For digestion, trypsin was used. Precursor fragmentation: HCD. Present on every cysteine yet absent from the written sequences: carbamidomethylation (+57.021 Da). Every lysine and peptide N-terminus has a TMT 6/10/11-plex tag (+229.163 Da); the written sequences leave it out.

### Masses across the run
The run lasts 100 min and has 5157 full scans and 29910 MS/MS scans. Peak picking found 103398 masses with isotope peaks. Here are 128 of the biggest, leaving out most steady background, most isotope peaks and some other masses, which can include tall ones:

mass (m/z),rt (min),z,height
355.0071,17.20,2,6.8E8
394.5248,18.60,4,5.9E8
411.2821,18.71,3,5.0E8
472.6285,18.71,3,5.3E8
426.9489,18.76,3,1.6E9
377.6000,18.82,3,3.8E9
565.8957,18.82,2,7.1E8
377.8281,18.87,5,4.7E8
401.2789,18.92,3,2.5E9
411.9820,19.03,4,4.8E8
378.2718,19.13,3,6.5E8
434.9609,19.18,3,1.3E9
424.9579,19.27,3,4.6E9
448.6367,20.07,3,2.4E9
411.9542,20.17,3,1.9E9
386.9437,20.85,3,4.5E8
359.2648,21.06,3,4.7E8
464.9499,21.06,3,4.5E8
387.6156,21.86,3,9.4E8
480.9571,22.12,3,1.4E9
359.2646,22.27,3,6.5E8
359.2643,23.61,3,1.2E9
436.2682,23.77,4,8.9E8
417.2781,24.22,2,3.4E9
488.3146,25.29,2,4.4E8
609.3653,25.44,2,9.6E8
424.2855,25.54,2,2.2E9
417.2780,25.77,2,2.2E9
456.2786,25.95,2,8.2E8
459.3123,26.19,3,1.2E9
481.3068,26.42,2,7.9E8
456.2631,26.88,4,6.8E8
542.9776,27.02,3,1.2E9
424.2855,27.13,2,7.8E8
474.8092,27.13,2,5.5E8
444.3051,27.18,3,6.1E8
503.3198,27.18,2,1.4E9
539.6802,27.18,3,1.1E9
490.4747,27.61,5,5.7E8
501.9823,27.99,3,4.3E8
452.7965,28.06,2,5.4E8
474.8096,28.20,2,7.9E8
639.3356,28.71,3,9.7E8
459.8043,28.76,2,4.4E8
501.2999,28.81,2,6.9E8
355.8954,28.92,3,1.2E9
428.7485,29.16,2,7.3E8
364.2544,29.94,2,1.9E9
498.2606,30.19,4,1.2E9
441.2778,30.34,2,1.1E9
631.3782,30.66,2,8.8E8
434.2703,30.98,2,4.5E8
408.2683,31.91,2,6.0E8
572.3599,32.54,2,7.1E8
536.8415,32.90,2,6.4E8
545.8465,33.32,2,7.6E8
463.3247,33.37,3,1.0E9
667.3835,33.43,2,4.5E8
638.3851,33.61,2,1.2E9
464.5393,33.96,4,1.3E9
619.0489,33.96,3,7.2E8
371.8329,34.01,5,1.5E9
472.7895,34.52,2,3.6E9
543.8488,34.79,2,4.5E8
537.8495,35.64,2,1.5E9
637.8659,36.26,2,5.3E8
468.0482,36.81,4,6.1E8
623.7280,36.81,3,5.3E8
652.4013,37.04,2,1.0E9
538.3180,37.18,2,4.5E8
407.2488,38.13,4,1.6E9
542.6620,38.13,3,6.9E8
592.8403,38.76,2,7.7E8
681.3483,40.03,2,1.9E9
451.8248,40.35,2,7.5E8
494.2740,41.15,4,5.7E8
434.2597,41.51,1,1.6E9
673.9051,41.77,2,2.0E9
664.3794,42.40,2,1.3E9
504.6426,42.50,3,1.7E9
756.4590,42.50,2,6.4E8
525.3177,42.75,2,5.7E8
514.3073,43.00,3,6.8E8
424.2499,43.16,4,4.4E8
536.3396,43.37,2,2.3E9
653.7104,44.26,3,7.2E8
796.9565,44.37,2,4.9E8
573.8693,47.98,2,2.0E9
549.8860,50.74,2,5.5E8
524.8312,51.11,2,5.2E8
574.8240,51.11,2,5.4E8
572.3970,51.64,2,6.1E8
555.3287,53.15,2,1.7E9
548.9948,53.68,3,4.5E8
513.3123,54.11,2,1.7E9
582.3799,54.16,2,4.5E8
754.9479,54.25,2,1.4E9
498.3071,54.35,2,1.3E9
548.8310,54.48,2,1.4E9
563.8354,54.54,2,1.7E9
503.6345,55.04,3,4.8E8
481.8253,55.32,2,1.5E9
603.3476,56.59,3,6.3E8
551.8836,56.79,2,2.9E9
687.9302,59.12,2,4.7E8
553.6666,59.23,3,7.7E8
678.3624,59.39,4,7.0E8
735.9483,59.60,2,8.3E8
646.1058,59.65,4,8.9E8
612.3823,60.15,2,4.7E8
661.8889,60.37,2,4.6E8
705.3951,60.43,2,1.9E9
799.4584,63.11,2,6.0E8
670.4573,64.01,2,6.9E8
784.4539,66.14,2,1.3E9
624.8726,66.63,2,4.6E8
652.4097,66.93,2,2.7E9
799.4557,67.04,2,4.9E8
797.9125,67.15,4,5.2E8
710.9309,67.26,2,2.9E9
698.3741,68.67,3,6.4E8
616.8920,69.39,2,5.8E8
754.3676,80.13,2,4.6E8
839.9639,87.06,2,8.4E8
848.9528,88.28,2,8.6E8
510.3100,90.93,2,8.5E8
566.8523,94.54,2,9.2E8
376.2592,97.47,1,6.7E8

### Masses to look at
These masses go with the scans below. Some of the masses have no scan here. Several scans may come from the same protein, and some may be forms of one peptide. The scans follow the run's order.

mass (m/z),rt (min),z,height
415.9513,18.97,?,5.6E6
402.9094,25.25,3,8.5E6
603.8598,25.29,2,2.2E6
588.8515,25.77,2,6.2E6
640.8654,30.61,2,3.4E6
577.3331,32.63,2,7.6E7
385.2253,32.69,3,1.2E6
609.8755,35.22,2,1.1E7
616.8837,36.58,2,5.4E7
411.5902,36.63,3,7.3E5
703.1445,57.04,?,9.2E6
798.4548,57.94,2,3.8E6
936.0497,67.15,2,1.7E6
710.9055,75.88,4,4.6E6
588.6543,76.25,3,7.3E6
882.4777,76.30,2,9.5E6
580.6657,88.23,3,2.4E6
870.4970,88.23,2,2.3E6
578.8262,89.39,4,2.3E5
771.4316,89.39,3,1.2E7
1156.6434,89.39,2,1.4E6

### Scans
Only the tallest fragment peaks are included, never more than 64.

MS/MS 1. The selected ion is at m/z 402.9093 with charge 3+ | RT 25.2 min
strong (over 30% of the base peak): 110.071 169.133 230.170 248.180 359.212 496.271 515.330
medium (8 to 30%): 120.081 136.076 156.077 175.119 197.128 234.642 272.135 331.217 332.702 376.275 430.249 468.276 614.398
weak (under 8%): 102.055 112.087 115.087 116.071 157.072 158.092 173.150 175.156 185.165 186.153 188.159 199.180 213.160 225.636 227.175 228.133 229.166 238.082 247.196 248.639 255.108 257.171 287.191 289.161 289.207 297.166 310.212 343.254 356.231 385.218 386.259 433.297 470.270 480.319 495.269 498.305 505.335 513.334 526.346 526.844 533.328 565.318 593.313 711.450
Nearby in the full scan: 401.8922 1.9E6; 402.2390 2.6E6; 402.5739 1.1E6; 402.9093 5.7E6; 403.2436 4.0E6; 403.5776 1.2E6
Assignment: EHPVLLNR (99%)
Labelled peaks:
110.071  imm H
359.212  b1
496.271  b2
230.170  tag ion
169.133  internal PV-CO
515.330  y4
331.217  a1
175.119  y1
468.276  a2
614.398  y5
272.135  y2-NH3
197.128  internal PV
711.450  y6
248.639  b2++
199.180  internal LL-CO
112.087  imm R-NH3
385.218  y3-NH3
289.161  y2
158.092  y1-NH3
498.305  y4-NH3
227.175  internal LL
310.212  internal PVL
228.133  internal LN
213.160  internal VL
102.055  imm E
297.166  b3++
356.231  y6++
185.165  internal VL-CO

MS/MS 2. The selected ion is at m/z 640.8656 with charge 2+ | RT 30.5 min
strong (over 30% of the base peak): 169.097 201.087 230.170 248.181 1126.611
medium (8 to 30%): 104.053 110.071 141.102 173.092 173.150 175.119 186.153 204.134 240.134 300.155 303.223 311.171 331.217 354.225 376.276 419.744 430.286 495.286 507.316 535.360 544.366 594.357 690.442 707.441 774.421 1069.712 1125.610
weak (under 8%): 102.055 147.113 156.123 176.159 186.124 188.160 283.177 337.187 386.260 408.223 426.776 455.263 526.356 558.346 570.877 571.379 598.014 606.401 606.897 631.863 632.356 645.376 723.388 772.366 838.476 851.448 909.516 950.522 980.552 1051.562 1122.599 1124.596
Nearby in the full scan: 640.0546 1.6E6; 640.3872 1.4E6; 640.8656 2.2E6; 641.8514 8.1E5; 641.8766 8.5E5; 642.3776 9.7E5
Assignment: TVQSEMK (99%)
Labelled peaks:
230.170  tag ion
376.276  y1
331.217  b1
507.316  y2
104.053  imm M
430.286  b2
774.421  b5
303.223  a1
723.388  y4
558.346  b3
851.448  y5
632.356  p-NH3++
102.055  imm E
631.863  p-H2O++
950.522  y6
645.376  b4

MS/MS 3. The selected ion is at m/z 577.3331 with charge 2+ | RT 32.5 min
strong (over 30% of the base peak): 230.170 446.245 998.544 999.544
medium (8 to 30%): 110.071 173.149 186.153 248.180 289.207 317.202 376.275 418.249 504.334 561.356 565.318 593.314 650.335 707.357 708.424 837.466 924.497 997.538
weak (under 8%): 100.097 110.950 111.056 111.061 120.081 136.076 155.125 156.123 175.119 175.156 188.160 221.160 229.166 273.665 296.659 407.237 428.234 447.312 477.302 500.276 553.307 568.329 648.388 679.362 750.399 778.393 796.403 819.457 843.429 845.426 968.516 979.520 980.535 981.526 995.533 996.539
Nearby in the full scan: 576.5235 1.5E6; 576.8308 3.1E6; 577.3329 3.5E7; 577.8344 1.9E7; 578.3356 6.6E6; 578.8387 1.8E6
Assignment: SEFGGAK (99%)
Labelled peaks:
230.170  tag ion
446.245  b2
561.356  y4
376.275  y1
708.424  y5
317.202  b1
418.249  a2
289.207  a1
593.314  b3
707.357  b5
504.334  y3
837.466  y6
565.318  a3
650.335  b4
778.393  b6
568.329  p-H2O++
447.312  y2
750.399  a6
120.081  imm F
428.234  b2-H2O
819.457  y6-H2O
679.362  a5

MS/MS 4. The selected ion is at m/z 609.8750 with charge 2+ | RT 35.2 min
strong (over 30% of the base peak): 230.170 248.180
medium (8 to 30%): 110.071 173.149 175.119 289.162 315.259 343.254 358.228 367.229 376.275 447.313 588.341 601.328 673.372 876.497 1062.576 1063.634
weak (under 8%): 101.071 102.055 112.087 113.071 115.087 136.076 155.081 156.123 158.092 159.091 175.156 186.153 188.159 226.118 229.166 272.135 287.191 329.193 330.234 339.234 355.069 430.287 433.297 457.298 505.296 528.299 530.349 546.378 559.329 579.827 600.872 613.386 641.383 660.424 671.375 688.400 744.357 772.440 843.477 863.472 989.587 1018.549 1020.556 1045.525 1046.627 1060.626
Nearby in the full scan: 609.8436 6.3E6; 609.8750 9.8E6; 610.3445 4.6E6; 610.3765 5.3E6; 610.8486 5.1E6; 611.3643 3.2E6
Assignment: ISENVAK (90%)
Labelled peaks:
230.170  tag ion
376.275  y1
343.254  b1
876.497  y6
315.259  a1
447.313  y2
673.372  b4
772.440  b5
843.477  b6
559.329  b3
430.287  b2
660.424  y4
546.378  y3
600.872  p-H2O++
102.055  imm E

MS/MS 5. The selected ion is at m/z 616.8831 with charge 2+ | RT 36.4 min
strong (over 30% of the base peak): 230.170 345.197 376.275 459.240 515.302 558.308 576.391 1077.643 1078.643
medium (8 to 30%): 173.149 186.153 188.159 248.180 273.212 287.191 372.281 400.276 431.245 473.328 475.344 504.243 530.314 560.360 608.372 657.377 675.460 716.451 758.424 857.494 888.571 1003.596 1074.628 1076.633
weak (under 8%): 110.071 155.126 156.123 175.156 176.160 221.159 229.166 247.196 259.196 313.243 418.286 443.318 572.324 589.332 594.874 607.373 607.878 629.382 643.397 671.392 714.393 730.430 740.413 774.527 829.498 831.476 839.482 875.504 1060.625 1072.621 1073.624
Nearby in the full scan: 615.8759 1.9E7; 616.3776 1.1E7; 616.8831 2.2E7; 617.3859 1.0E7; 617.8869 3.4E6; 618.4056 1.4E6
Assignment: DNVVTVK (99%)
Labelled peaks:
230.170  tag ion
376.275  y1
558.308  b3
345.197  b1
459.240  b2
576.391  y3
657.377  b4
675.460  y4
530.314  a3
758.424  b5
475.344  y2
608.372  p-NH3++
431.245  a2
888.571  y6
857.494  b6
740.413  b5-H2O
774.527  y5
607.878  p-H2O++
839.482  b6-H2O
629.382  a4
730.430  a5
829.498  a6

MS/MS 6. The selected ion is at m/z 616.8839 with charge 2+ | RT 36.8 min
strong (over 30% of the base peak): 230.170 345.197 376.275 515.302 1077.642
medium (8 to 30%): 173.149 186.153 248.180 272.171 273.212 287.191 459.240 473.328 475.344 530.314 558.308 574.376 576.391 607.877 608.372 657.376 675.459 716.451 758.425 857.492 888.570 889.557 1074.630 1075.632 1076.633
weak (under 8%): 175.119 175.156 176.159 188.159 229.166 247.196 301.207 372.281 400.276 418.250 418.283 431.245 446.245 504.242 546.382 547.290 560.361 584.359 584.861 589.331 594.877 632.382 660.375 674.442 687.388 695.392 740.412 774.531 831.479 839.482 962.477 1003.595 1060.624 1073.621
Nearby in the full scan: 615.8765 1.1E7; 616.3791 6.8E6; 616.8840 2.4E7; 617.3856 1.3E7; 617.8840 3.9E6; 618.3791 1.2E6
Same precursor as scan 5 and at about the same time. The peaks in common include that scan's b5, b6, y1, y2, y3, y4, y5 and y6.
Assignment: DNVVTVK (99%)
Labelled peaks:
230.170  tag ion
345.197  b1
376.275  y1
558.308  b3
459.240  b2
576.391  y3
530.314  a3
675.459  y4
758.425  b5
657.376  b4
475.344  y2
608.372  p-NH3++
857.492  b6
888.570  y6
607.877  p-H2O++
431.245  a2
740.412  b5-H2O
839.482  b6-H2O
774.531  y5

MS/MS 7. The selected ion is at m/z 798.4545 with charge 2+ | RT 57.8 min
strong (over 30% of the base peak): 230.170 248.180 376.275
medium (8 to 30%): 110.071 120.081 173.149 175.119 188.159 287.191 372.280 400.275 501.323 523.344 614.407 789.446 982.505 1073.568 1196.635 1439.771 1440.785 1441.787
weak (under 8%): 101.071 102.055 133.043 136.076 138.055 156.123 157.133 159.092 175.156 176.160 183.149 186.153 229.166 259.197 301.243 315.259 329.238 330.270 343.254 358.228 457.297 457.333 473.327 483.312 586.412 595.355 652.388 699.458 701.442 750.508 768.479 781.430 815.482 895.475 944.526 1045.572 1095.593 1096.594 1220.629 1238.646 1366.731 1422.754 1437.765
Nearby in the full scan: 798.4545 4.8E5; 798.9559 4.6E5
Assignment: GITLSNEEFK (99%)
Labelled peaks:
230.170  tag ion
376.275  y1
287.191  b1
501.323  b3
372.280  a2
523.344  y2
400.275  b2
982.505  y6
614.407  b4
120.081  imm F
1196.635  y8
789.446  p-H2O++
1073.568  b8
652.388  y3
944.526  b7
815.482  b6
895.475  y5
701.442  b5
473.327  a3
1096.594  y7 13C
1095.593  y7
586.412  a4
1220.629  b9
781.430  y4
483.312  b3-H2O
259.197  a1
102.055  imm E
1045.572  a8

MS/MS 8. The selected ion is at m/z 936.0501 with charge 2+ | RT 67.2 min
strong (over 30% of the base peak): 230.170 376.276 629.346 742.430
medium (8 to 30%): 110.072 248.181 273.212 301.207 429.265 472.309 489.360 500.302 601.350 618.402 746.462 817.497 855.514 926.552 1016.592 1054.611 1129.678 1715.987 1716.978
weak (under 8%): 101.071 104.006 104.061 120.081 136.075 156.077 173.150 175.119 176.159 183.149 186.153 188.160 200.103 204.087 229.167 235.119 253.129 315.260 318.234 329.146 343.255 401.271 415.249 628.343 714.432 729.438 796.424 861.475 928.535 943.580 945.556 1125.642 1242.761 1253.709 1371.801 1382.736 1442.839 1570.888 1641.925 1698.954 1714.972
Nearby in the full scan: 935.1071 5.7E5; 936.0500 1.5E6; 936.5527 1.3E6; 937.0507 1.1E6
Assignment: AQAEILAQAQELK (99%)
Labelled peaks:
230.170  tag ion
629.346  b4
376.276  y1
742.430  b5
301.207  b1
429.265  b2
855.514  b6
489.360  y2
926.552  b7
273.212  a1
500.302  b3
1016.592  y7
817.497  y5
618.402  y3
1129.678  y8
746.462  y4
601.350  a4
472.309  a3
1054.611  b8
945.556  y6
714.432  a5
401.271  a2
928.535  y6-NH3
200.103  internal QA
1382.736  b11
1242.761  y9
1442.839  y11
1125.642  b9
101.071  imm Q
1371.801  y10
329.146  internal QAE
1253.709  b10
1570.888  y12
729.438  y4-NH3

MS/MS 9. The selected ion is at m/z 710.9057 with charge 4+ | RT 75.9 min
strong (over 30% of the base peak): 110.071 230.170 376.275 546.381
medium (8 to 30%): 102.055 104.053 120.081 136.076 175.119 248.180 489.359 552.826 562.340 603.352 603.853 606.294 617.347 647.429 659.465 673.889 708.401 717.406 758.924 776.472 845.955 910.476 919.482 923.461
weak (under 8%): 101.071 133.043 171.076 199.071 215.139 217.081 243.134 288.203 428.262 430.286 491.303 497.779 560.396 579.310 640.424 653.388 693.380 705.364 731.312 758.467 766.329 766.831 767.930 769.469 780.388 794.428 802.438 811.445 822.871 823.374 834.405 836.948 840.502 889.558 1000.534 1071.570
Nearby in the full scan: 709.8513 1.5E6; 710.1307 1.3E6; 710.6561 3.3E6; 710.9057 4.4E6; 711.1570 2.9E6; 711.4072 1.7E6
Assignment: KAPSFDELSTSSEILETGIK picked at isotope +1 (99%)
Labelled peaks:
376.275  y1
546.381  y3
230.170  tag ion
617.347  b7++
489.359  y2
673.889  b8++
102.055  imm E
647.429  y4
919.482  b13++
120.081  imm F
552.826  b6++
717.406  b9++
845.955  b12-H2O++
910.476  b13-H2O++
708.401  b9-H2O++
776.472  y5
758.924  b10-H2O++
802.438  b11-H2O++
767.930  b10++
243.134  internal EL
811.445  b11++
889.558  y6
215.139  internal EL-CO
217.081  internal SE
199.071  internal SE-H2O
758.467  y5-H2O

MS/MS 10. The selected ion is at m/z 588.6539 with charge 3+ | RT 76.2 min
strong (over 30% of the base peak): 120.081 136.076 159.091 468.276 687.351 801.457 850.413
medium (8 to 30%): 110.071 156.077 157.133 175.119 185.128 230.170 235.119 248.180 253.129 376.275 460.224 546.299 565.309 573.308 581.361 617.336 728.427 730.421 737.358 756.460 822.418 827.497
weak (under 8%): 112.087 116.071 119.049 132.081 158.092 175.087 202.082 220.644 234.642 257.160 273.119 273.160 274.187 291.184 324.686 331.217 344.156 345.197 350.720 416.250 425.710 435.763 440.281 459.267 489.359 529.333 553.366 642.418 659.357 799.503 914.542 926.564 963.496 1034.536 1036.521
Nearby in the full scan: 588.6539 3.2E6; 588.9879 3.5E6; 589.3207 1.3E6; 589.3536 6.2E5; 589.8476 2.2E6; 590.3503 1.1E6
Assignment: DDINYIALASNAVR (99%)
Labelled peaks:
136.076  imm Y
687.351  b4
801.457  y8
850.413  b5
175.119  y1
617.336  y6
230.170  tag ion
460.224  b2
730.421  y7
546.299  y5
822.418  a5
573.308  b3
157.133  internal IA-CO
185.128  internal IA
158.092  y1-NH3
273.119  internal ASN
659.357  a4
257.160  y2-NH3
1034.536  b7
202.082  internal SN
344.156  internal ASNA
963.496  b6
345.197  b1
914.542  y9
459.267  y4
274.187  y2
112.087  imm R-NH3

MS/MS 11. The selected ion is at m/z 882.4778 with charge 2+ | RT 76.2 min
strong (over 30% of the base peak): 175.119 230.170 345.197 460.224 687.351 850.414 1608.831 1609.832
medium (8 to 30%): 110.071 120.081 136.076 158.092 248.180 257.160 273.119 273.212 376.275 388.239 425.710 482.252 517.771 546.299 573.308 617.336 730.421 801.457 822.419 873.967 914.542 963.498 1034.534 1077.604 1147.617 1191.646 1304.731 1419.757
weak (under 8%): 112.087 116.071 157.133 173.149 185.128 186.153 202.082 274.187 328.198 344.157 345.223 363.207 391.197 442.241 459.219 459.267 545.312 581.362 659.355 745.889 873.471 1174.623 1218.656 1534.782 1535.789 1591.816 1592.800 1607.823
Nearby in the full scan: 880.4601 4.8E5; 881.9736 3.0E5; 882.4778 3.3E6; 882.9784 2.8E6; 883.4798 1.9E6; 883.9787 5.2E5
Same neutral mass as scan 10, in a different charge state and at about the same time. Recurring here: scan 10's y1, y2, y4, y5, y6, y7, y8 and y9.
Assignment: DDINYIALASNAVR (99%)
Labelled peaks:
460.224  b2
175.119  y1
230.170  tag ion
687.351  b4
850.414  b5
345.197  b1
136.076  imm Y
1304.731  y12
1034.534  b7
801.457  y8
1191.646  y11
873.967  p-NH3++
963.498  b6
573.308  b3
914.542  y9
822.419  a5
1077.604  y10
273.119  internal ASN
158.092  y1-NH3
617.336  y6
257.160  y2-NH3
546.299  y5
1147.617  b8
730.421  y7
112.087  imm R-NH3
873.471  p-H2O++
659.355  a4
442.241  y4-NH3
185.128  internal IA
345.223  y3
274.187  y2
391.197  internal INY
344.157  internal ASNA
1218.656  b9
157.133  internal IA-CO
202.082  internal SN
1174.623  y11-NH3
459.267  y4
328.198  y3-NH3
545.312  a3

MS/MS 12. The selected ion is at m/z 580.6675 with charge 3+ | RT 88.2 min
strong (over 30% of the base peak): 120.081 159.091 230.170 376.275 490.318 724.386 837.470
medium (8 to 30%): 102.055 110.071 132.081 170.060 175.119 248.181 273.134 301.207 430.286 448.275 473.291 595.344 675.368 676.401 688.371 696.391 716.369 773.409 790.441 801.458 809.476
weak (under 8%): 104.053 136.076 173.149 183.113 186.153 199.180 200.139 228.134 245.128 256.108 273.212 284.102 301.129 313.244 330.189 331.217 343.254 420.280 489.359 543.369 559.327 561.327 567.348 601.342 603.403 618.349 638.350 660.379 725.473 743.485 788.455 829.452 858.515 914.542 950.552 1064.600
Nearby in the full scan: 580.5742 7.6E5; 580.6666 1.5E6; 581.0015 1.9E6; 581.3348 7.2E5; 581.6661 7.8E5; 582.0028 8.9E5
Assignment: AFFEIINWNK (99%)
Labelled peaks:
724.386  b4
230.170  tag ion
376.275  y1
490.318  y2
159.091  imm W
120.081  imm F
837.470  b5
595.344  b3
448.275  b2
102.055  imm E
676.401  y3
790.441  y4
301.207  b1
696.391  a4
773.409  y4-NH3
273.134  internal NW-CO
809.476  a5
473.291  y2-NH3
228.134  internal IN
567.348  a3
273.212  a1
950.552  b6
200.139  internal IN-CO
420.280  a2
1064.600  b7
330.189  y3-NH3++
638.350  y8-NH3++
301.129  internal NW

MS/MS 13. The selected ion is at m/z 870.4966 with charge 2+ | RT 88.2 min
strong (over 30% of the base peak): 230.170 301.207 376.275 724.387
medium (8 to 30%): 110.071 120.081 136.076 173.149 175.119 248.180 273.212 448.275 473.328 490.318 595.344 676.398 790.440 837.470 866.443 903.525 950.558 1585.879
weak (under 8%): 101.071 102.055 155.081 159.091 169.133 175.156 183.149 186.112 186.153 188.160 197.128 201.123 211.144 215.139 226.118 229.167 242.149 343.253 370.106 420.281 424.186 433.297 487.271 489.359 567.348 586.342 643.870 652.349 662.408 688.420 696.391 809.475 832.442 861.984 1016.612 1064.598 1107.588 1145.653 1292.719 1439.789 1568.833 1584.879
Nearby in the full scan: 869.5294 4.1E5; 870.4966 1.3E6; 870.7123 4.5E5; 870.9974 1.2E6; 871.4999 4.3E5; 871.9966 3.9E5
Same neutral mass as scan 12, at another charge and at about the same time. Shared peaks include that scan's b4, b5, b6, b7, y1, y2, y3 and y4.
Assignment: AFFEIINWNK (99%)
Labelled peaks:
230.170  tag ion
724.387  b4
376.275  y1
301.207  b1
120.081  imm F
448.275  b2
837.470  b5
790.440  y4
273.212  a1
490.318  y2
903.525  y5
595.344  b3
950.558  b6
676.398  y3
1064.598  b7
159.091  imm W
420.281  a2
1016.612  y6
696.391  a4
861.984  p-NH3++
567.348  a3
809.475  a5
102.055  imm E
1145.653  y7
1292.719  y8
1439.789  y9
424.186  internal FFE

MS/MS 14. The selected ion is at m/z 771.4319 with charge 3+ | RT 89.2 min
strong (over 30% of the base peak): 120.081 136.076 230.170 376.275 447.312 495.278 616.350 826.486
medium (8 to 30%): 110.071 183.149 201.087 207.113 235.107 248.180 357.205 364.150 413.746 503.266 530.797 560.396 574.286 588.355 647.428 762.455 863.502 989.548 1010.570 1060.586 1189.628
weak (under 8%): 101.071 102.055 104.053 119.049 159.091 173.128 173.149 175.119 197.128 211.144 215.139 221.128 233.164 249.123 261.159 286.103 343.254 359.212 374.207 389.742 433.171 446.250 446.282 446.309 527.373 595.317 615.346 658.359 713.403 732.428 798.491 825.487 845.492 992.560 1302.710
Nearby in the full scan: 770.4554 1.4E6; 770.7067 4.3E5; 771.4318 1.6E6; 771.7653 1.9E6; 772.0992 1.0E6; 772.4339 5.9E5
Assignment: ESGIPIYAEIFTDSIAK (99%)
Labelled peaks:
447.312  y2
136.076  imm Y
616.350  b4
826.486  b6
376.275  y1
230.170  tag ion
120.081  imm F
1189.628  b9
647.428  y4
560.396  y3
863.502  y6
364.150  internal YAE
1010.570  y7
503.266  b3
235.107  internal YA
762.455  y5
201.087  internal AE
588.355  a4
989.548  b7
183.149  internal IP-CO
574.286  internal PIYAE
207.113  internal YA-CO
1060.586  b8
102.055  imm E
211.144  internal IP
249.123  internal FT
374.207  internal PIY
798.491  a6
992.560  y7-H2O
713.403  b5
221.128  internal FT-CO
359.212  b1
1302.710  b10
233.164  internal IF-CO
845.492  y6-H2O
261.159  internal IF

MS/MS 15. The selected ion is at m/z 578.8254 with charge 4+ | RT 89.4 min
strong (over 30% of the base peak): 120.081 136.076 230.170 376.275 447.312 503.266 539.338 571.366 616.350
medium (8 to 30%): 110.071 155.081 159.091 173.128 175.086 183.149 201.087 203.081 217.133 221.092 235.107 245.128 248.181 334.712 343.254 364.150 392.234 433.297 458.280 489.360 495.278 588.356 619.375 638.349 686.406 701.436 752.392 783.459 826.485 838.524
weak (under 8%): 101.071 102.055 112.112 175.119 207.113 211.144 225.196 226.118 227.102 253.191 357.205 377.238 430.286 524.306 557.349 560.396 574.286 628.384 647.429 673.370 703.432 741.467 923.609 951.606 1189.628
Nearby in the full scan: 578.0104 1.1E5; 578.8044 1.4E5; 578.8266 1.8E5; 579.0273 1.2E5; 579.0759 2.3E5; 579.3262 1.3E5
Same neutral mass as scan 14, in a different charge state and at about the same time. The peaks in common include that scan's b3, b4, b6, b9, y1, y2, y3 and y4.
Assignment: ESGIPIYAEIFTDSIAK (99%)
Labelled peaks:
120.081  imm F
447.312  y2
376.275  y1
136.076  imm Y
616.350  b4
230.170  tag ion
503.266  b3
826.485  b6
588.356  a4
364.150  internal YAE
102.055  imm E
560.396  y3
430.286  y2-NH3
574.286  internal PIYAE
647.429  y4
1189.628  b9

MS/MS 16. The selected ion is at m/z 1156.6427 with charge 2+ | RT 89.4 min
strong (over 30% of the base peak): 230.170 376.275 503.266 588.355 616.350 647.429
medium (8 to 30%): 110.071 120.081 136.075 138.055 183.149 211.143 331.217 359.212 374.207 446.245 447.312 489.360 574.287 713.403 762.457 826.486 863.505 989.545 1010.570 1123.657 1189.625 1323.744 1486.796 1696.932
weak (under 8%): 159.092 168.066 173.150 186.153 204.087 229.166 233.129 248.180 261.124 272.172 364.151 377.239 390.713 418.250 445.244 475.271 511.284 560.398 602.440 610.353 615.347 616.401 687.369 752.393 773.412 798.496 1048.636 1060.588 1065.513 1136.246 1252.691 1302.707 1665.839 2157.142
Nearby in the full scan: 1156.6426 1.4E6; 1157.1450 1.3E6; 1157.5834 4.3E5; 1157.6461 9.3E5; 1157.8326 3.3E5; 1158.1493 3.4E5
The same neutral mass as scan 15, in a different charge state and at about the same time. The peaks in common include scan 15's b3, b4, b6, b9, y1, y2, y3 and y4.
Assignment: ESGIPIYAEIFTDSIAK (99%)
Labelled peaks:
616.350  b4
503.266  b3
230.170  tag ion
588.355  a4
376.275  y1
647.429  y4
447.312  y2
1696.932  y13
359.212  b1
1010.570  y7
136.075  imm Y
574.287  internal PIYAE
826.486  b6
183.149  internal IP-CO
446.245  b2
863.505  y6
211.143  internal IP
120.081  imm F
713.403  b5
1189.625  b9
989.545  b7
762.457  y5
331.217  a1
1123.657  y8
1486.796  y11
374.207  internal PIY
1323.744  y10
475.271  a3
364.151  internal YAE
560.398  y3
1060.588  b8
1252.691  y9
687.369  internal PIYAEI
1302.707  b10
445.244  internal PIYA
418.250  a2
1665.839  b13
798.496  a6

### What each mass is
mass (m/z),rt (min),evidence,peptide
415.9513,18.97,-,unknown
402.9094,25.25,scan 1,EHPVLLNR
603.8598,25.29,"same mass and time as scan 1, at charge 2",EHPVLLNR
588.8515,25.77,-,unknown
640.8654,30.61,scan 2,TVQSEMK
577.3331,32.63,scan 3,SEFGGAK
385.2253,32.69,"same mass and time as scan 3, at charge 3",SEFGGAK
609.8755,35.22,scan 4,ISENVAK
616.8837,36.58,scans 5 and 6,DNVVTVK
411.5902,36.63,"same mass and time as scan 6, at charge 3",DNVVTVK
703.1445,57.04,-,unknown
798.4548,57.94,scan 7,GITLSNEEFK
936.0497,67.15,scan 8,AQAEILAQAQELK
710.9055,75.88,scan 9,KAPSFDELSTSSEILETGIK picked at isotope +1
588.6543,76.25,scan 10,DDINYIALASNAVR
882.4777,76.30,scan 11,DDINYIALASNAVR
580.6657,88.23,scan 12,AFFEIINWNK
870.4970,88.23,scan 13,AFFEIINWNK
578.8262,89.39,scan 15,ESGIPIYAEIFTDSIAK
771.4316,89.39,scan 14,ESGIPIYAEIFTDSIAK
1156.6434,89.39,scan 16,ESGIPIYAEIFTDSIAK